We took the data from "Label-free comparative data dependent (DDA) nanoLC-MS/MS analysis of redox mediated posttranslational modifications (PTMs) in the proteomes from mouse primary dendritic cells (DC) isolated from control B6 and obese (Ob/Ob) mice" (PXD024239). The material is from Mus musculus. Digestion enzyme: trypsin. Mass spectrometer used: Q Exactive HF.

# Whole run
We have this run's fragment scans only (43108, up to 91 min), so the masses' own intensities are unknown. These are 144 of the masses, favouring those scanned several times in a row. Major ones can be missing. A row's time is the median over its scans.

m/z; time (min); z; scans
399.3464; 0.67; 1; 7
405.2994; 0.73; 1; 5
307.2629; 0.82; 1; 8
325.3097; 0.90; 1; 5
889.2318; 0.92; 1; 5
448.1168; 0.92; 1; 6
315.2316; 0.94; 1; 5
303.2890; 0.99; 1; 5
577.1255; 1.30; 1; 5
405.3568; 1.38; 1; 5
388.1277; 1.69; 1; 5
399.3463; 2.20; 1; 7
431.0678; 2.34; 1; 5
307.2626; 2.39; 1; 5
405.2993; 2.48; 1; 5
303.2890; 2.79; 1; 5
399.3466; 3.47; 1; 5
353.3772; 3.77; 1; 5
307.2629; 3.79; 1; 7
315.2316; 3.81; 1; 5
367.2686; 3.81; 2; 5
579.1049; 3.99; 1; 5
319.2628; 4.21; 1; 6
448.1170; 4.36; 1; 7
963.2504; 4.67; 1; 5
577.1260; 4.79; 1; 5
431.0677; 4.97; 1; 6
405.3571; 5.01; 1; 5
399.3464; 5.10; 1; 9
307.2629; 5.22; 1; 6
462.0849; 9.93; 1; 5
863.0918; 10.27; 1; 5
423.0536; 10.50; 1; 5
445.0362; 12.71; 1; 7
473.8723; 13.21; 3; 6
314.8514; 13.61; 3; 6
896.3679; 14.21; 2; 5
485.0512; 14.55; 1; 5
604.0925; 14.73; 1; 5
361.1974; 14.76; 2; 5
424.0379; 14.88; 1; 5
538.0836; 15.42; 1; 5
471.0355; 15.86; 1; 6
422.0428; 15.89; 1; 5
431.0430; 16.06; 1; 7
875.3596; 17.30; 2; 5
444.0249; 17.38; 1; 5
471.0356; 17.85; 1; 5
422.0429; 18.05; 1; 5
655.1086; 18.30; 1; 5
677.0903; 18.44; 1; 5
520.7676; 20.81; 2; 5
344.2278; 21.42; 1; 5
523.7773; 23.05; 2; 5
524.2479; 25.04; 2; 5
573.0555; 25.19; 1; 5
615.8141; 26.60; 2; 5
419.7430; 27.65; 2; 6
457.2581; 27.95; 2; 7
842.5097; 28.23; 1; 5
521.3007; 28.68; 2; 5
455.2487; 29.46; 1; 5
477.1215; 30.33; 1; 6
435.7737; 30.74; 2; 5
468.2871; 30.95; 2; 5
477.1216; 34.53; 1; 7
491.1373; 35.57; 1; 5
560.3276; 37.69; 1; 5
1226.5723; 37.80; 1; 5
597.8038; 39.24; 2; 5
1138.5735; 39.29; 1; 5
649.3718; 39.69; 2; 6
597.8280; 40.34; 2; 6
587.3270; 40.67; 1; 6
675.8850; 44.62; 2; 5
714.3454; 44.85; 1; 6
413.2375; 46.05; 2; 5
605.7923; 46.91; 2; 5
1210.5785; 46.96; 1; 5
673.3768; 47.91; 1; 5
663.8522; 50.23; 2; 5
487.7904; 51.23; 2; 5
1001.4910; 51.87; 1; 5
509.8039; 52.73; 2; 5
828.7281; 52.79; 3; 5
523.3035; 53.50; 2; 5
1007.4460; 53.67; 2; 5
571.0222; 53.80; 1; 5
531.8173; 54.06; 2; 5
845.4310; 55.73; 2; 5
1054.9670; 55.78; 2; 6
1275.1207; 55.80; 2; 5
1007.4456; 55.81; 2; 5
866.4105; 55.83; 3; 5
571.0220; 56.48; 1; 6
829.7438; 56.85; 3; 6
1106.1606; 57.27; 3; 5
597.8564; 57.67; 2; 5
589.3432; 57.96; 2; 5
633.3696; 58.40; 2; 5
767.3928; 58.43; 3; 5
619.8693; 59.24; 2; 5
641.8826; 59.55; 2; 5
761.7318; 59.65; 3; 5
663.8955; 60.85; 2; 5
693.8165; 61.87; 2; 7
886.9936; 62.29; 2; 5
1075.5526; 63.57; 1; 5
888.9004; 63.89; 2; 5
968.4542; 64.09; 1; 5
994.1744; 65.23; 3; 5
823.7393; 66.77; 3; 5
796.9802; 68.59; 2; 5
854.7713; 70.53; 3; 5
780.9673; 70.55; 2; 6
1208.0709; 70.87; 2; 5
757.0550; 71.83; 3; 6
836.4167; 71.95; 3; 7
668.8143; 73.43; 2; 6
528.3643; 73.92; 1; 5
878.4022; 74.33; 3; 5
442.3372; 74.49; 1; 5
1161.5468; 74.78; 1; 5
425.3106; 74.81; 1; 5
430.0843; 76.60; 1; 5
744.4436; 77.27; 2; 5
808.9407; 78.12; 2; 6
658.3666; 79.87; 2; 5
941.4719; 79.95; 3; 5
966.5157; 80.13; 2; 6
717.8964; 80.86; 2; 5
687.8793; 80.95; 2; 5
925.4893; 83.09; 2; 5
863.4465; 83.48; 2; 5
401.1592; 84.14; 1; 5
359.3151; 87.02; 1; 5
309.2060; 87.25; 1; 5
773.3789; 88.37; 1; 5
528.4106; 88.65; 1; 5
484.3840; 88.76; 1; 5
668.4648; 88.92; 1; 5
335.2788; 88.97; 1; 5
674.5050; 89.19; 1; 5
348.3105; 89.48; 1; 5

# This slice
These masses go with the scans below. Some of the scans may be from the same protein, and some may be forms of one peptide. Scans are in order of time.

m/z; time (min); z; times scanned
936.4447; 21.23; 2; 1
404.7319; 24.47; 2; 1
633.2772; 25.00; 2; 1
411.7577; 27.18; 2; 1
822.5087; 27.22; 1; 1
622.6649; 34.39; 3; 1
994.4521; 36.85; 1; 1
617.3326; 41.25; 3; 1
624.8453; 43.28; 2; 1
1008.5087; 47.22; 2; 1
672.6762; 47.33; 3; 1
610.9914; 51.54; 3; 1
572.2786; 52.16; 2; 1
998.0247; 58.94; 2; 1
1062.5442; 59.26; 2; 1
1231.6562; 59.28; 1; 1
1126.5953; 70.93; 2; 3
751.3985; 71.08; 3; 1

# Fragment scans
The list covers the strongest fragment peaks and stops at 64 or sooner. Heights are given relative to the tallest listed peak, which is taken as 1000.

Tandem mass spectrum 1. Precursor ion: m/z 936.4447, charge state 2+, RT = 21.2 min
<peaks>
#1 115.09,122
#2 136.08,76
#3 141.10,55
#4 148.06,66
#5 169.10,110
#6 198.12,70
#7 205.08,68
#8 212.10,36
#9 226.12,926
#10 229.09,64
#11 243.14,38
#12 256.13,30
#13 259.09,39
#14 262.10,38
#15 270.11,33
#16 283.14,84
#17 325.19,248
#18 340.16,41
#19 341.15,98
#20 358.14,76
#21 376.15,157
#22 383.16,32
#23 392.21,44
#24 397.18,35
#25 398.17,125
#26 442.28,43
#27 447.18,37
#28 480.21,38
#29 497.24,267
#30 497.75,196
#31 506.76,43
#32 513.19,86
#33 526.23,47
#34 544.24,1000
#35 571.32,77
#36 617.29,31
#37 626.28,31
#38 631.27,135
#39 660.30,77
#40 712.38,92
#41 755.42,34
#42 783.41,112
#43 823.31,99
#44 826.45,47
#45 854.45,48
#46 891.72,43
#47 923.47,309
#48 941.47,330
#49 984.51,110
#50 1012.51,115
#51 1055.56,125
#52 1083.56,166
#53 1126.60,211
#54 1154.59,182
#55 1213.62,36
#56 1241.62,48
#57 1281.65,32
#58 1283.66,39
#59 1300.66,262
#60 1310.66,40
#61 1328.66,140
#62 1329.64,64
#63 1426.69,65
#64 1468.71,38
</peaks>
Proposed peptides:
- RPAASSAAAASAAASSPAGGGGE (99%)
Ions assigned: [(141.10, "int PA-CO"), (148.06, "y1"), (169.10, "int PA"), (205.08, "y2"), (226.12, "int PAG"), (229.09, "int GGGG"), (256.13, "int SPA"), (262.10, "y3"), (283.14, "int PAGG"), (340.16, "int PAGGG"), (358.14, "y5-H2O"), (376.15, "y5"), (397.18, "int PAGGGG"), (447.18, "y6"), (497.75, "b12-H2O(2+)"), (506.76, "b12(2+)"), (526.23, "y7-H2O"), (544.24, "y7"), (631.27, "y8"), (712.38, "b8"), (755.42, "a9"), (783.41, "b9"), (826.45, "a10"), (854.45, "b10"), (923.47, "b11-H2O"), (941.47, "b11"), (1012.51, "b12"), (1055.56, "a13"), (1083.56, "b13"), (1126.60, "a14"), (1154.59, "b14"), (1213.62, "a15"), (1241.62, "b15"), (1300.66, "a16"), (1310.66, "b16-H2O"), (1328.66, "b16")]

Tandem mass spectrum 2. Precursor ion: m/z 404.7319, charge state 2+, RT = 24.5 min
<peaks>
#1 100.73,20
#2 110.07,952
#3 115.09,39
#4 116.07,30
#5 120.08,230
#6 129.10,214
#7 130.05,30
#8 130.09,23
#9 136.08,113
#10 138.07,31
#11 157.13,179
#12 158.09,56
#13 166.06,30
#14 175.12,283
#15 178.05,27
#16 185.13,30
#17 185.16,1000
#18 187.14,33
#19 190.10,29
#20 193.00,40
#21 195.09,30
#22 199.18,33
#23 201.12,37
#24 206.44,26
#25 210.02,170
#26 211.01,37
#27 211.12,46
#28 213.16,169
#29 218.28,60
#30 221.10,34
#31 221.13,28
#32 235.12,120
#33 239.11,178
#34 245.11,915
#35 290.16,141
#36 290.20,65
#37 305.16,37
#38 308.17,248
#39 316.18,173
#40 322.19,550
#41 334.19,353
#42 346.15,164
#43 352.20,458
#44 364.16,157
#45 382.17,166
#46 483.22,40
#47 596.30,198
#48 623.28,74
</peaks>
Proposed peptides:
- LVLTHPE (90%)
Ions assigned: [(110.07, "immonium H"), (130.05, "y1-H2O"), (185.16, "a2"), (211.12, "int TH-CO"), (213.16, "b2"), (221.10, "int TH-H2O"), (235.12, "int HP"), (239.11, "int TH"), (245.11, "y2"), (334.19, "int LTH-H2O"), (352.20, "int LTH"), (364.16, "y3-H2O"), (382.17, "y3"), (483.22, "y4"), (596.30, "y5")]

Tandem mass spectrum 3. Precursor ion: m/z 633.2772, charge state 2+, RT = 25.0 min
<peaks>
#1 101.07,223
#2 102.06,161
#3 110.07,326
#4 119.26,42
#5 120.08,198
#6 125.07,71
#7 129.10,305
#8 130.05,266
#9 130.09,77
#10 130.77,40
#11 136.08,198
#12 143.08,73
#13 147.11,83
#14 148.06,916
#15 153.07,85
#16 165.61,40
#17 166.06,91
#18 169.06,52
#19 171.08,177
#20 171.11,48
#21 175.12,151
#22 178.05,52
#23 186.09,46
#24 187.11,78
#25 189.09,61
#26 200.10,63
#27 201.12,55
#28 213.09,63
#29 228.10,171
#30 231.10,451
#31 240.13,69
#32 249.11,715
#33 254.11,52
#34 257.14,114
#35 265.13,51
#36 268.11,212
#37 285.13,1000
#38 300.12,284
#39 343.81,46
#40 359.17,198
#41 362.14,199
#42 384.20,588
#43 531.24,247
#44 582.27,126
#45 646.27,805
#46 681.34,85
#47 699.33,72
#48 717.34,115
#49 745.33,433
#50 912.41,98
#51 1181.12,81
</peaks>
Proposed peptides:
- FHVM[+15.9949]DVQGSTE (99%)
Ions assigned: [(101.07, "immonium Q"), (102.06, "immonium E"), (110.07, "immonium H"), (120.08, "immonium F"), (130.05, "y1-H2O"), (148.06, "y1"), (171.08, "int ST-H2O"), (186.09, "int QG"), (189.09, "int ST"), (231.10, "y2-H2O"), (249.11, "y2"), (257.14, "a2"), (285.13, "b2"), (362.14, "int VM[+15.9949]D"), (384.20, "b3"), (531.24, "b4"), (582.27, "b5-CH4SO"), (646.27, "b5"), (681.34, "b6-CH4SO"), (717.34, "a6"), (745.33, "b6"), (912.41, "b8-H2O")]

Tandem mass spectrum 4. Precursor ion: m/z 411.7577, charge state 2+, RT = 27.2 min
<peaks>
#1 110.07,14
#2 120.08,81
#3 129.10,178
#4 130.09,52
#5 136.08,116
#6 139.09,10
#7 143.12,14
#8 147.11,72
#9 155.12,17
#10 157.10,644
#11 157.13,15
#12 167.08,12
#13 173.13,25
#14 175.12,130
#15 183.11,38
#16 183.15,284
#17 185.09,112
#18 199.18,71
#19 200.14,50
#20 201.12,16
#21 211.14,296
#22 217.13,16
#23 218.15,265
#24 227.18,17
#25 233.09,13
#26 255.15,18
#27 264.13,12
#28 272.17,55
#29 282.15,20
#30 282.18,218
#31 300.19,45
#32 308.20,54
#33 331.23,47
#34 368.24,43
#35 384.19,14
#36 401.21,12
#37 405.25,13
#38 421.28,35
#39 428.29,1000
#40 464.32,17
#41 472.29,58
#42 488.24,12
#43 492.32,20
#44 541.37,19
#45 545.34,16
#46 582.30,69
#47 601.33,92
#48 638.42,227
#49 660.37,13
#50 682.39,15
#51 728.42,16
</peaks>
Proposed peptides:
- SPPIPLAK (99%)
Ions assigned: [(129.10, "y1-H2O"), (130.09, "y1-NH3"), (147.11, "y1"), (157.10, "a2"), (167.08, "b2-H2O"), (183.15, "int PI-CO"), (185.09, "b2"), (200.14, "y2-H2O"), (201.12, "y2-NH3"), (211.14, "int PI"), (218.15, "y2"), (264.13, "b3-H2O"), (282.15, "b3"), (282.18, "int PLA"), (308.20, "int PPI"), (331.23, "y3"), (368.24, "y7(2+)"), (405.25, "int PPIP"), (421.28, "int PIPL"), (428.29, "y4"), (492.32, "int PIPLA"), (541.37, "y5"), (638.42, "y6")]

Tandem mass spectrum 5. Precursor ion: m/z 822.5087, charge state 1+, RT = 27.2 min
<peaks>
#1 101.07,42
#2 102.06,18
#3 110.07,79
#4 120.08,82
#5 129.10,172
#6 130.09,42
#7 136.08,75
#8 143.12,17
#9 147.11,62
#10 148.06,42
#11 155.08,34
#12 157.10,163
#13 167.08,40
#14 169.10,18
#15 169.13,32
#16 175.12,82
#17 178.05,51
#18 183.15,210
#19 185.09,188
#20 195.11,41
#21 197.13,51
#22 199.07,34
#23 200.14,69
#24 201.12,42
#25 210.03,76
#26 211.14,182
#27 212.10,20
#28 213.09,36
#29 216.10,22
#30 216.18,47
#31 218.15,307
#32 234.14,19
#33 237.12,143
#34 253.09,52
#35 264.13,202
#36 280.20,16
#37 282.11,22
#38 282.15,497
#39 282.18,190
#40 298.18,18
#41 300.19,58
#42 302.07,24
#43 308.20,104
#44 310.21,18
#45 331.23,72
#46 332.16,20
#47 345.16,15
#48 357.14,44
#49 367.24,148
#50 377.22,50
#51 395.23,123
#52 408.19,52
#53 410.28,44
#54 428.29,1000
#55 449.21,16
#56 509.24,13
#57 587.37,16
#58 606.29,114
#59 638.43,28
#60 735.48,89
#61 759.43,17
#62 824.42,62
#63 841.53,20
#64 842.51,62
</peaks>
The same neutral mass as scan 4, in a different charge state and at about the same time. Shared peaks include that scan's b2, b3, y1, y2, y3, y4 and y6.
Proposed peptides:
- SPPIPLAK (99%)
Ions assigned: [(129.10, "y1-H2O"), (147.11, "y1"), (157.10, "a2"), (183.15, "int PI-CO"), (185.09, "b2"), (195.11, "int PP"), (200.14, "y2-H2O"), (211.14, "int PI"), (218.15, "y2"), (282.15, "b3"), (282.18, "int PLA"), (308.20, "int PPI"), (331.23, "y3"), (367.24, "a4"), (377.22, "b4-H2O"), (395.23, "b4"), (410.28, "y4-H2O"), (428.29, "y4"), (638.43, "y6"), (735.48, "y7")]

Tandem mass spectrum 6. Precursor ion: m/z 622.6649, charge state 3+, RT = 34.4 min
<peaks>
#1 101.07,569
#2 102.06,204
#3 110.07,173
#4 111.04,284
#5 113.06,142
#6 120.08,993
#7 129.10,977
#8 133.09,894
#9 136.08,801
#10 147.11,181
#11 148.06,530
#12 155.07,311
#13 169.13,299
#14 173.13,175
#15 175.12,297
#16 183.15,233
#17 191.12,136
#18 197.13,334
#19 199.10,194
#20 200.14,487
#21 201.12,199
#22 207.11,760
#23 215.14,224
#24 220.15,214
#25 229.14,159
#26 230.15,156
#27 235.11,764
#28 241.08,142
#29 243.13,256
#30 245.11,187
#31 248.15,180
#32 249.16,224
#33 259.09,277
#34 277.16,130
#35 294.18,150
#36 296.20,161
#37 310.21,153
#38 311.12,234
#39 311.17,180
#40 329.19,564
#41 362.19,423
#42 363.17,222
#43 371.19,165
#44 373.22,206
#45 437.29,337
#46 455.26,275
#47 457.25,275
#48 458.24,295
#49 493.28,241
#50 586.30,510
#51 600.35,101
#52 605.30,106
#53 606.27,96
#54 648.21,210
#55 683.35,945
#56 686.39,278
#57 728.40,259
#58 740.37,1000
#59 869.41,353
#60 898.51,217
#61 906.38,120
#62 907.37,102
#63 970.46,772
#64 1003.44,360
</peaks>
Proposed peptides:
- TKPVLM[+15.9949]PLTEGPGAEGPR (99%)
Ions assigned: [(102.06, "immonium E"), (175.12, "y1"), (230.15, "b2"), (310.21, "int PVL"), (329.19, "y3"), (457.25, "int PVLM[+15.9949]"), (458.24, "y4"), (586.30, "y6"), (683.35, "y7"), (686.39, "b6"), (740.37, "y8"), (869.41, "y9"), (970.46, "y10")]

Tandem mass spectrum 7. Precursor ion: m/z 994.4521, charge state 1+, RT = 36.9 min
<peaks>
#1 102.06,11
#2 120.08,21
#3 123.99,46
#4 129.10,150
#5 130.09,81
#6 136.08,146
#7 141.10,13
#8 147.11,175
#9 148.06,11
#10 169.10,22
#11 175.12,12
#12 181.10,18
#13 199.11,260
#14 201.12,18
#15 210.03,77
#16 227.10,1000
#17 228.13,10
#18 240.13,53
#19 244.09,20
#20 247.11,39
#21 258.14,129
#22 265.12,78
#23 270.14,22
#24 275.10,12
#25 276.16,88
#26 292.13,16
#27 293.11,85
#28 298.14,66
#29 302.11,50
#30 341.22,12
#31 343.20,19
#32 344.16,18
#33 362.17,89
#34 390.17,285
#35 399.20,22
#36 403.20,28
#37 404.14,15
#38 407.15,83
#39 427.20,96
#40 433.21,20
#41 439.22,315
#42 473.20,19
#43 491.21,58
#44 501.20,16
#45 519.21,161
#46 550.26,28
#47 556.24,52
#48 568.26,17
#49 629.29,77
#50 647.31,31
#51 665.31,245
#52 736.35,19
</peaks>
Proposed peptides:
- [-17.0265]-QFAPEYEK (99%)
Ions assigned: [(102.06, "immonium E"), (120.08, "immonium F"), (129.10, "y1-H2O"), (136.08, "immonium Y"), (147.11, "y1"), (258.14, "y2-H2O"), (276.16, "y2"), (298.14, "int APE"), (390.17, "int PEY"), (399.20, "a4"), (427.20, "b4"), (439.22, "y3"), (519.21, "int PEYE"), (550.26, "y4-H2O"), (556.24, "b5"), (568.26, "y4"), (647.31, "y5-H2O"), (665.31, "y5"), (736.35, "y6")]

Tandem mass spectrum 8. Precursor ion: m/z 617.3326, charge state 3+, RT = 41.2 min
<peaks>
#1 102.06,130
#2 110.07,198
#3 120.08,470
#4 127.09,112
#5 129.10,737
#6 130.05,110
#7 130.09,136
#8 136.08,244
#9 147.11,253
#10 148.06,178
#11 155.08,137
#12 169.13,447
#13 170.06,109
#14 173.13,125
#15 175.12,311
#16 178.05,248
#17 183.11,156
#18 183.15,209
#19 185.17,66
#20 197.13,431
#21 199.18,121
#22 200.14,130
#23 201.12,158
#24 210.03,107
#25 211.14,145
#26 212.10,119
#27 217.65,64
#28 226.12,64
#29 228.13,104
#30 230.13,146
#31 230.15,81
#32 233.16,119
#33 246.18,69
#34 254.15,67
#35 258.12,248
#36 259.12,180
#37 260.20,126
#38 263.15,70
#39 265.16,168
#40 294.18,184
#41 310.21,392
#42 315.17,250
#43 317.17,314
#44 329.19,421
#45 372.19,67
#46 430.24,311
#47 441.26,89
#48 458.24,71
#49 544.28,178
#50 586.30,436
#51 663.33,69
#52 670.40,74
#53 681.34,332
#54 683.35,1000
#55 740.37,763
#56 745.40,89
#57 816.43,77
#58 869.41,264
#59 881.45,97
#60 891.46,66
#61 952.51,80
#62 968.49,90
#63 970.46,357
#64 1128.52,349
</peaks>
Relative to scan 6, this peptide measures about 16.00 Da lighter. The peaks in common include scan 6's y1, y3, y4, y6, y7, y8, y9 and y10. Moved by the same mass: that scan's b6 to 670.40.
Proposed peptides:
- TKPVLMPLTEGPGAEGPR (99%)
Ions assigned: [(102.06, "immonium E"), (175.12, "y1"), (212.10, "int GPG"), (226.12, "int PGA"), (230.15, "b2"), (310.21, "int PVL"), (329.19, "y3"), (441.26, "int PVLM"), (458.24, "y4"), (586.30, "y6"), (670.40, "b6"), (683.35, "y7"), (740.37, "y8"), (869.41, "y9"), (970.46, "y10")]

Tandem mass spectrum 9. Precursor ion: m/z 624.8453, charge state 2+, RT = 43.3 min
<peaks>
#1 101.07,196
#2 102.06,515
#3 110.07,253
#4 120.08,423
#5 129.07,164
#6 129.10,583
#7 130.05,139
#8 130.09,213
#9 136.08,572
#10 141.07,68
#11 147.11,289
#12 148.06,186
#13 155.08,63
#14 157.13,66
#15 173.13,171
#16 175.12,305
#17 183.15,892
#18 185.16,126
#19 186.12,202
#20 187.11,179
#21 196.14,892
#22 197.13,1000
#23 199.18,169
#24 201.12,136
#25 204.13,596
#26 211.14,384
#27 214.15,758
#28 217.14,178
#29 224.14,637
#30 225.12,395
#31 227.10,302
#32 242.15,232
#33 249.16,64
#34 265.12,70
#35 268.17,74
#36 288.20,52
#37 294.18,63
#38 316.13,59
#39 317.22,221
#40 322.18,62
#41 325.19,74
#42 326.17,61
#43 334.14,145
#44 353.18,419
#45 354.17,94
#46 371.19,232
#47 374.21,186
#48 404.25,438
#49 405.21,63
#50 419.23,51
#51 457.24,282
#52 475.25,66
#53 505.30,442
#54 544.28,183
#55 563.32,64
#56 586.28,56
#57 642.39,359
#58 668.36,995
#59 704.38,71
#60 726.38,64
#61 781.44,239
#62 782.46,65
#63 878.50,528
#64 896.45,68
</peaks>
Proposed peptides:
- QLEPIYTSLGK (99%)
Ions assigned: [(101.07, "a1"), (102.06, "immonium E"), (129.10, "y1-H2O"), (130.09, "y1-NH3"), (136.08, "immonium Y"), (147.11, "y1"), (173.13, "int SL-CO"), (183.15, "int PI-CO"), (186.12, "y2-H2O"), (187.11, "y2-NH3"), (201.12, "int SL"), (204.13, "y2"), (211.14, "int PI"), (214.15, "a2"), (224.14, "b2-H2O"), (225.12, "b2-NH3"), (227.10, "int EP"), (242.15, "b2"), (265.12, "int YT"), (317.22, "y3"), (326.17, "y6-NH3(2+)"), (353.18, "b3-H2O"), (354.17, "b3-NH3"), (371.19, "b3"), (374.21, "int PIY"), (404.25, "y4"), (475.25, "int PIYT"), (505.30, "y5"), (563.32, "b5-H2O"), (668.36, "y6"), (726.38, "b6-H2O"), (781.44, "y7"), (878.50, "y8")]

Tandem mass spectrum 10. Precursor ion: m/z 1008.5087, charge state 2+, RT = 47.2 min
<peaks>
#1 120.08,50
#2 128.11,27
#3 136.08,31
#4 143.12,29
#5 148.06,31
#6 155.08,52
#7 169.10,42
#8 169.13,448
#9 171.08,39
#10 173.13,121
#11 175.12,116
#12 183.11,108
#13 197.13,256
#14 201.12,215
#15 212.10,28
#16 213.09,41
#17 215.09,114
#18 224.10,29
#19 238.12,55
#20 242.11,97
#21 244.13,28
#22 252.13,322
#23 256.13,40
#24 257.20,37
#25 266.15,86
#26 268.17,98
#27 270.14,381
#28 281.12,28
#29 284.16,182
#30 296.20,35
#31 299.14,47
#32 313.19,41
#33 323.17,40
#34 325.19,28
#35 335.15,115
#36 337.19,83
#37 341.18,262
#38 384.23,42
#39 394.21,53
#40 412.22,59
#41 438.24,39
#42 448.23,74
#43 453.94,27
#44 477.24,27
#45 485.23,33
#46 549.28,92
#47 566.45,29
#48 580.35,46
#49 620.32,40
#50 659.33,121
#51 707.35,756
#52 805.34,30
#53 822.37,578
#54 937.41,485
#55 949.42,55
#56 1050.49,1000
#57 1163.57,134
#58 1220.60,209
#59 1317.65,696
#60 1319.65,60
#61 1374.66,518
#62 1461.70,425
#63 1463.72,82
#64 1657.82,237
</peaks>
Proposed peptides:
- VTSAPVSGPGILDDSATIC[+57.0215]R (99%)
Ions assigned: [(155.08, "int GP"), (169.10, "int AP"), (169.13, "int PV-CO"), (173.13, "a2"), (175.12, "y1"), (183.11, "b2-H2O"), (197.13, "int PV"), (201.12, "b2"), (212.10, "int GPG"), (224.10, "int SGP-H2O"), (238.12, "int SAP-H2O"), (242.11, "int SGP"), (244.13, "int VSG"), (256.13, "int SAP"), (266.15, "int PVS-H2O"), (268.17, "int APV"), (270.14, "b3-H2O"), (284.16, "int PVS"), (299.14, "int SGPG"), (335.15, "y2"), (341.18, "b4-H2O"), (438.24, "b5-H2O"), (448.23, "y3"), (549.28, "y4"), (620.32, "y5"), (659.33, "y12(2+)"), (707.35, "y6"), (805.34, "y7-NH3"), (822.37, "y7"), (937.41, "y8"), (1050.49, "y9"), (1163.57, "y10"), (1220.60, "y11"), (1317.65, "y12"), (1374.66, "y13"), (1461.70, "y14"), (1657.82, "y16")]

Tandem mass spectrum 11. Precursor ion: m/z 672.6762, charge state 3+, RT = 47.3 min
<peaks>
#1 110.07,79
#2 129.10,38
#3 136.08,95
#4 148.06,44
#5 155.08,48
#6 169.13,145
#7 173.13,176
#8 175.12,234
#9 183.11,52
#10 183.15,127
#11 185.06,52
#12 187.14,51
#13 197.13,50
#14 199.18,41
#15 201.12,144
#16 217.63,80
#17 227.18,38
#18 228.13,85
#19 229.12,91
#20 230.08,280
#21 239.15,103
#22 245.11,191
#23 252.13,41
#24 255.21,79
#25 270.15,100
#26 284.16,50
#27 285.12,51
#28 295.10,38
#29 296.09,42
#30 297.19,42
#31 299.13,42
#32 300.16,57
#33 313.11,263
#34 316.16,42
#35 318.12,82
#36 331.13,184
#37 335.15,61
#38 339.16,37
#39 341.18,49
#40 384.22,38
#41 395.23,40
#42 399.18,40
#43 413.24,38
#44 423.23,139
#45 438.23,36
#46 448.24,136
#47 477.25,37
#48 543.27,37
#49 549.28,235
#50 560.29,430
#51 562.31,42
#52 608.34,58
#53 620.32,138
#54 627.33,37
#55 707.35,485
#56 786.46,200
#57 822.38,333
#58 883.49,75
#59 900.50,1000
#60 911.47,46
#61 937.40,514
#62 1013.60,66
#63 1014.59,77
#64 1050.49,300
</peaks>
The same neutral mass as scan 10, at another charge and at about the same time. Shared peaks include that scan's y2, y3, y4, y5, y6, y7, y8 and y9.
Proposed peptides:
- VTSAPVSGPGILDDSATIC[+57.0215]R (99%)
Ions assigned: [(173.13, "a2"), (175.12, "y1"), (183.11, "b2-H2O"), (201.12, "b2"), (270.15, "b3-H2O"), (284.16, "int PVS"), (299.13, "int SGPG"), (318.12, "y2-NH3"), (335.15, "y2"), (341.18, "b4-H2O"), (438.23, "b5-H2O"), (448.24, "y3"), (549.28, "y4"), (620.32, "y5"), (707.35, "y6"), (822.38, "y7"), (937.40, "y8"), (1050.49, "y9")]

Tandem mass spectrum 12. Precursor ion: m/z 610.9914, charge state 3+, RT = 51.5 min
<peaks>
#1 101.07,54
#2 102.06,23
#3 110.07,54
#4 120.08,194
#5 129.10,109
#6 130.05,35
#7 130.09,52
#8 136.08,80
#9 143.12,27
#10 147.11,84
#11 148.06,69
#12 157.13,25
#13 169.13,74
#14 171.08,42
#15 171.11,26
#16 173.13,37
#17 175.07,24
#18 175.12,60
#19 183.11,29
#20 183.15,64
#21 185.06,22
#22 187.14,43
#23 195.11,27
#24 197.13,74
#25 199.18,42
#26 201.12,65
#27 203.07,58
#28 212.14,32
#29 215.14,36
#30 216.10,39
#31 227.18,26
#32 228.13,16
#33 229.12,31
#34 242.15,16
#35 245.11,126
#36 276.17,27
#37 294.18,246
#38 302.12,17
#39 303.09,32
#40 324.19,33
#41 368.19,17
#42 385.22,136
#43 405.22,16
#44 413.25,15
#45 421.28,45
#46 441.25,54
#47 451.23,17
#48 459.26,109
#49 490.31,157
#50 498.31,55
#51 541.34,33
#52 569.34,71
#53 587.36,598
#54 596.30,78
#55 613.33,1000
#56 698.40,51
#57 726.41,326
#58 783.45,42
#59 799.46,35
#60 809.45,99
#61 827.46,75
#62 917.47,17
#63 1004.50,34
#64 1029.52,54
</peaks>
Proposed peptides:
- RLDLDLTSDSQPPVFK (99%)
Ions assigned: [(101.07, "immonium Q"), (120.08, "immonium F"), (129.10, "y1-H2O"), (130.09, "y1-NH3"), (147.11, "y1"), (175.07, "int SD-CO"), (185.06, "int SD-H2O"), (187.14, "int LT-CO"), (195.11, "int PP"), (197.13, "y3(2+)"), (201.12, "int LD-CO"), (203.07, "int SD"), (215.14, "int LT"), (216.10, "int SQ"), (229.12, "int LD"), (276.17, "y2-H2O"), (294.18, "y2"), (368.19, "b3-NH3"), (385.22, "b3"), (441.25, "int PPVF"), (490.31, "y4"), (587.36, "y5"), (596.30, "b5-NH3"), (613.33, "b5"), (726.41, "b6"), (799.46, "a7"), (809.45, "b7-H2O"), (827.46, "b7"), (917.47, "y8"), (1004.50, "y9"), (1029.52, "b9")]

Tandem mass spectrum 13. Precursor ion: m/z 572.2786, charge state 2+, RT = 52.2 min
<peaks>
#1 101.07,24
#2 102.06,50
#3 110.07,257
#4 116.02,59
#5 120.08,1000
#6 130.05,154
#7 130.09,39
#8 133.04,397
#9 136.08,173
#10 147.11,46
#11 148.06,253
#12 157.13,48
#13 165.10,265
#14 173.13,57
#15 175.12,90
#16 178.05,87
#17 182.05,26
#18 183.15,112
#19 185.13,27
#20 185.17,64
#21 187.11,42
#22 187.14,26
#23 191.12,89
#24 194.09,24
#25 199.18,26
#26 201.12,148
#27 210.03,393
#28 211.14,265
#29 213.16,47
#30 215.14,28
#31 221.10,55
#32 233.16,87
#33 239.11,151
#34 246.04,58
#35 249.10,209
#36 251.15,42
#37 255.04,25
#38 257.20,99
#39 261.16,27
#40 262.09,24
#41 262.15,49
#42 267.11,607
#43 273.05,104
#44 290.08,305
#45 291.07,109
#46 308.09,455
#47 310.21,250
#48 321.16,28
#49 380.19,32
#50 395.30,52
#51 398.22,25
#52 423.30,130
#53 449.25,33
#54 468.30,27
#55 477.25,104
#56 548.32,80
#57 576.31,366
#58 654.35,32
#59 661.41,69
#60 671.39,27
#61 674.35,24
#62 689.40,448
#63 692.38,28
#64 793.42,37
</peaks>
Proposed peptides:
- HEPLVLFC[+57.0215]E (99%)
Ions assigned: [(102.06, "immonium E"), (110.07, "immonium H"), (120.08, "immonium F"), (130.05, "y1-H2O"), (133.04, "immonium C(cam)"), (148.06, "y1"), (183.15, "int PL-CO"), (185.17, "int LV-CO"), (211.14, "int PL"), (213.16, "int LV"), (233.16, "int LF-CO"), (239.11, "a2"), (249.10, "b2-H2O"), (261.16, "int LF"), (267.11, "b2"), (290.08, "y2-H2O"), (308.09, "y2"), (310.21, "int PLV"), (423.30, "int PLVL"), (449.25, "a4"), (477.25, "b4"), (548.32, "a5"), (576.31, "b5"), (661.41, "a6"), (671.39, "b6-H2O"), (689.40, "b6")]

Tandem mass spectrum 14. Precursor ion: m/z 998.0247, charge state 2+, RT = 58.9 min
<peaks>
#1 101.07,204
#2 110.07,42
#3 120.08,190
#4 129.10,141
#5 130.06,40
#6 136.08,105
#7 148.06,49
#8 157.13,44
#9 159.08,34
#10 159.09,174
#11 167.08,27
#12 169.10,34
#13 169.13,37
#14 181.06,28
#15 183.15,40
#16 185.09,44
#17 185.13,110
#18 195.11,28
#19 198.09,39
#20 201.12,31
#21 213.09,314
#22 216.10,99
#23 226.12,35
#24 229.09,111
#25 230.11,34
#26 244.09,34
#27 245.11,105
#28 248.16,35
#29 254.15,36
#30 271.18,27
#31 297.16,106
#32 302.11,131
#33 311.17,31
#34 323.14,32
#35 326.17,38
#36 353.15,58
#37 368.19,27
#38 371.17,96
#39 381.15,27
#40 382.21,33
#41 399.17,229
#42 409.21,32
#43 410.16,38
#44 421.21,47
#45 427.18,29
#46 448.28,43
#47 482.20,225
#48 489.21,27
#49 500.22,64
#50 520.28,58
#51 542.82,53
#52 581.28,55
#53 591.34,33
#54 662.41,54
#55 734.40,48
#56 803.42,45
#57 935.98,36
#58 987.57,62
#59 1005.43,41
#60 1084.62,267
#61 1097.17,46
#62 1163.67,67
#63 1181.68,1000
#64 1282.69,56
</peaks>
Proposed peptides:
- VSQPDWTPPPEVTLSLTK (90%)
Ions assigned: [(101.07, "immonium Q"), (129.10, "y1-H2O"), (159.09, "immonium W"), (169.10, "b2-H2O"), (248.16, "y2"), (297.16, "b3-H2O"), (326.17, "int PEV"), (399.17, "int PDW"), (421.21, "int PPPE"), (448.28, "y4"), (500.22, "int PDWT"), (520.28, "int PPPEV"), (542.82, "y10(2+)"), (591.34, "y11(2+)"), (662.41, "y6"), (987.57, "y9"), (1084.62, "y10"), (1163.67, "y11-H2O"), (1181.68, "y11")]

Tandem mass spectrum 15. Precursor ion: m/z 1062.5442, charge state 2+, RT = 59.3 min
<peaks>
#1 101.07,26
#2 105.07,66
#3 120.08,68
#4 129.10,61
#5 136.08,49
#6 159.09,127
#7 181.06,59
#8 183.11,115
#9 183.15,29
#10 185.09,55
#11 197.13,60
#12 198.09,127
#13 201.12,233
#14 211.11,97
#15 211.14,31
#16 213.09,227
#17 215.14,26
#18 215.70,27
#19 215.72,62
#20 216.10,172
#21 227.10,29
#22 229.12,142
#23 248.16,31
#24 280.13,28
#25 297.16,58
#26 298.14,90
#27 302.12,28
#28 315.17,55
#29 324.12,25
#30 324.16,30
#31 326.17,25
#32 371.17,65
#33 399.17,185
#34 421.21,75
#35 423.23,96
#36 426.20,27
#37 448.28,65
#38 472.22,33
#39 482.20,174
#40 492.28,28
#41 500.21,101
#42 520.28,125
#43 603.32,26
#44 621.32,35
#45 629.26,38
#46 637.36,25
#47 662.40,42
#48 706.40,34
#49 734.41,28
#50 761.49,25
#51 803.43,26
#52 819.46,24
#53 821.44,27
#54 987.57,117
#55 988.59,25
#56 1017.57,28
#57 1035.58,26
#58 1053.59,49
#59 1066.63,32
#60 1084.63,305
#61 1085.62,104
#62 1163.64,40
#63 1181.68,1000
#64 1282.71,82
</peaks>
Compared with scan 14, this peptide measures about 129.04 Da heavier. The peaks in common include scan 14's y2, y4, y6, y9, y10 and y11.
Proposed peptides:
- EVSQPDWTPPPEVTLSLTK (99%)
Ions assigned: [(101.07, "immonium Q"), (129.10, "y1-H2O"), (159.09, "immonium W"), (185.09, "int PD-CO"), (197.13, "int TL-H2O"), (198.09, "int SQ-H2O"), (201.12, "a2"), (211.11, "b2-H2O"), (213.09, "int PD"), (215.14, "int TL"), (216.10, "int SQ"), (227.10, "int PE"), (229.12, "b2"), (248.16, "y2"), (297.16, "int VSQ-H2O"), (298.14, "b3-H2O"), (315.17, "int VSQ"), (324.16, "int PPE"), (326.17, "int PEV"), (399.17, "int PDW"), (421.21, "int PPPE"), (423.23, "int PPEV"), (426.20, "b4-H2O"), (448.28, "y4"), (500.21, "int PDWT"), (520.28, "int PPPEV"), (621.32, "int PPPEVT"), (662.40, "y6"), (761.49, "y7"), (987.57, "y9"), (1066.63, "y10-H2O"), (1084.63, "y10"), (1181.68, "y11"), (1282.71, "y12")]

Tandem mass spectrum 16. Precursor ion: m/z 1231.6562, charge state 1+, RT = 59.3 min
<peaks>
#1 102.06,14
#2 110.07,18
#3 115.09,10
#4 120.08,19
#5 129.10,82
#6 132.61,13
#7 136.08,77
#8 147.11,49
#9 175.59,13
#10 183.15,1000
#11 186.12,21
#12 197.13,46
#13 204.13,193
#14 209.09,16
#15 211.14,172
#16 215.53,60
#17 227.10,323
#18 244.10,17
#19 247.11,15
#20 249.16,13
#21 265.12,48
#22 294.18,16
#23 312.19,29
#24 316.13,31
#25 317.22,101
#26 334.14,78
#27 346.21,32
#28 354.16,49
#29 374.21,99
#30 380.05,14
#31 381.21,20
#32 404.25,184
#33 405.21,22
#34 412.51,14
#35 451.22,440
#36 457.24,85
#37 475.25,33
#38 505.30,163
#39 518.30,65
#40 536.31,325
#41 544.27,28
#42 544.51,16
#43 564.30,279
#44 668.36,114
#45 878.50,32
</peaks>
Against scan 9, this peptide measures about 17.03 Da lighter. Recurring here: that scan's y1, y2, y3, y4, y5, y6 and y8. Shifted by that mass: scan 9's b3 to 354.16.
Proposed peptides:
- [-17.0265]-QLEPIYTSLGK (99%)
Ions assigned: [(102.06, "immonium E"), (129.10, "y1-H2O"), (136.08, "immonium Y"), (147.11, "y1"), (186.12, "y2-H2O"), (197.13, "a2"), (204.13, "y2"), (317.22, "y3"), (354.16, "b3"), (374.21, "int PIY"), (404.25, "y4"), (451.22, "b4"), (475.25, "int PIYT"), (505.30, "y5"), (536.31, "a5"), (564.30, "b5"), (668.36, "y6"), (878.50, "y8")]

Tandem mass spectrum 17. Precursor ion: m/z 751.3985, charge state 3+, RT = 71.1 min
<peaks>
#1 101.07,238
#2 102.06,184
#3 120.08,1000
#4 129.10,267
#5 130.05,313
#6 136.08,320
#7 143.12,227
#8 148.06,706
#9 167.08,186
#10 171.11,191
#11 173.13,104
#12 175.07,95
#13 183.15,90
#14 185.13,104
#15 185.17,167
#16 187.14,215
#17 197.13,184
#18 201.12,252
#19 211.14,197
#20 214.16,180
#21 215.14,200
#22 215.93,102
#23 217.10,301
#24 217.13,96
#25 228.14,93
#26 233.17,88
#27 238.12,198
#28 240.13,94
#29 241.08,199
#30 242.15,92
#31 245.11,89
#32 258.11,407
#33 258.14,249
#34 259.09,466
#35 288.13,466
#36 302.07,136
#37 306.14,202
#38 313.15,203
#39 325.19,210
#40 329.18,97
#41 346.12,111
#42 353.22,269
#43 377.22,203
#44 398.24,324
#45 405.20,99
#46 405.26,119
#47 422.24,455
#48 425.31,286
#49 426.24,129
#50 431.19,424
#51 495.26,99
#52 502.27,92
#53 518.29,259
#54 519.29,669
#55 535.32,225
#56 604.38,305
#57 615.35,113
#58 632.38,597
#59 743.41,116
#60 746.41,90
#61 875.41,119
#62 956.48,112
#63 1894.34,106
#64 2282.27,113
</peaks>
Proposed peptides:
- FSAVLVEPPPLNLPSAGLSSQE (60%)
Ions assigned: [(101.07, "immonium Q"), (102.06, "immonium E"), (120.08, "immonium F"), (130.05, "y1-H2O"), (148.06, "y1"), (217.10, "b2-H2O"), (240.13, "int SAV-H2O"), (242.15, "int AGL"), (258.11, "y2-H2O"), (258.14, "int SAV"), (259.09, "y2-NH3"), (288.13, "b3-H2O"), (306.14, "b3"), (313.15, "int PSAG"), (325.19, "int PLN"), (329.18, "int SAGL"), (346.12, "y3-NH3"), (422.24, "int PPLN"), (426.24, "int PSAGL"), (518.29, "b5"), (519.29, "int PPPLN"), (535.32, "int PPLNL"), (632.38, "int PPPLNL"), (746.41, "b7"), (875.41, "y9")]

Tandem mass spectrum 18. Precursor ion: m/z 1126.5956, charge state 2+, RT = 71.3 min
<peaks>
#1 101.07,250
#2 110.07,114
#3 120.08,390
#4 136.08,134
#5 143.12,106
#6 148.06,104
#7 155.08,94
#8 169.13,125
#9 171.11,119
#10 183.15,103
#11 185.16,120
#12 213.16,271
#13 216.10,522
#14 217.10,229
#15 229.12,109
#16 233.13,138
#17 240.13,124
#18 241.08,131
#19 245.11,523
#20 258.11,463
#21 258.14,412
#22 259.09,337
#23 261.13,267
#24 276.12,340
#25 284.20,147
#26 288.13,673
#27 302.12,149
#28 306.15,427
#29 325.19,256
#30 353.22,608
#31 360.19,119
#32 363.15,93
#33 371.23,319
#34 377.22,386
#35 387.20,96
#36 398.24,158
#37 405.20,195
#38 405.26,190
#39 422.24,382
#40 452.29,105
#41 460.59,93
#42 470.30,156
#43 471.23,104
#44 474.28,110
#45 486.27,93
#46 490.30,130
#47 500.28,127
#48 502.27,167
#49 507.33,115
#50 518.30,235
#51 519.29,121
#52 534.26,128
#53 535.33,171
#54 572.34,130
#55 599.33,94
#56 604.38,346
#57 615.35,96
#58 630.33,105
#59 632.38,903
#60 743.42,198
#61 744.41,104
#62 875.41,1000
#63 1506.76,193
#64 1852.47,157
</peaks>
Proposed peptides:
- FSAVLVEPPPLNLPSAGLSSQE (90%)
Ions assigned: [(101.07, "immonium Q"), (120.08, "immonium F"), (148.06, "y1"), (216.10, "int SAG"), (217.10, "b2-H2O"), (240.13, "int SAV-H2O"), (258.11, "y2-H2O"), (258.14, "int SAV"), (259.09, "y2-NH3"), (276.12, "y2"), (284.20, "int AVL"), (288.13, "b3-H2O"), (306.15, "b3"), (325.19, "int PLN"), (363.15, "y3"), (371.23, "int SAVL"), (387.20, "b4-H2O"), (422.24, "int PPLN"), (490.30, "a5"), (500.28, "b5-H2O"), (518.30, "b5"), (519.29, "int PPPLN"), (535.33, "int PPLNL"), (632.38, "int PPPLNL"), (875.41, "y9")]

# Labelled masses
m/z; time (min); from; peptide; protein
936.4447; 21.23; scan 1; RPAASSAAAASAAASSPAGGGGE; Trim28
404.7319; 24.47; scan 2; LVLTHPE; Pdia4
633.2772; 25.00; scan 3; FHVM[+15.9949]DVQGSTE; Pdia4
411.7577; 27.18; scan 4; SPPIPLAK; Pdia4
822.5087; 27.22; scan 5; SPPIPLAK; Pdia4
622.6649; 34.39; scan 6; TKPVLM[+15.9949]PLTEGPGAEGPR; Trim28
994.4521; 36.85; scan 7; [-17.0265]-QFAPEYEK; Pdia4
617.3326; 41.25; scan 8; TKPVLMPLTEGPGAEGPR; Trim28
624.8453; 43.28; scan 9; QLEPIYTSLGK; Pdia4
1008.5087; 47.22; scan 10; VTSAPVSGPGILDDSATIC[+57.0215]R; Trim28
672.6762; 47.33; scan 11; VTSAPVSGPGILDDSATIC[+57.0215]R; Trim28
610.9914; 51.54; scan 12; RLDLDLTSDSQPPVFK; Trim28
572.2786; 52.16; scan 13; HEPLVLFC[+57.0215]E; Trim28
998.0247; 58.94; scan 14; VSQPDWTPPPEVTLSLTK; Pdia4
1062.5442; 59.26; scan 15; EVSQPDWTPPPEVTLSLTK; Pdia4
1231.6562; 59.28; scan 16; [-17.0265]-QLEPIYTSLGK; Pdia4
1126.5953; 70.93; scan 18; FSAVLVEPPPLNLPSAGLSSQE; Trim28
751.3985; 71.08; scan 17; FSAVLVEPPPLNLPSAGLSSQE (uncertain); Trim28, if the peptide is right

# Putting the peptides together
- Scans 1, 6, 8, 10, 11, 12, 13 and 18: 6 peptides of Transcription intermediary factor 1-beta (Trim28, Q62318). These scans cover residues 36-58, 215-223, 492-507, 574-591, 610-629 and 805-826 of its 834 residues. Scan 17 may belong here too.
- Scans 2, 3, 4, 5, 7, 9, 14, 15 and 16: 7 peptides of Protein disulfide-isomerase A4 (Pdia4, P08003). These scans cover residues 89-96, 159-177, 220-227, 348-354, 364-374 and 553-563 of its 638 residues.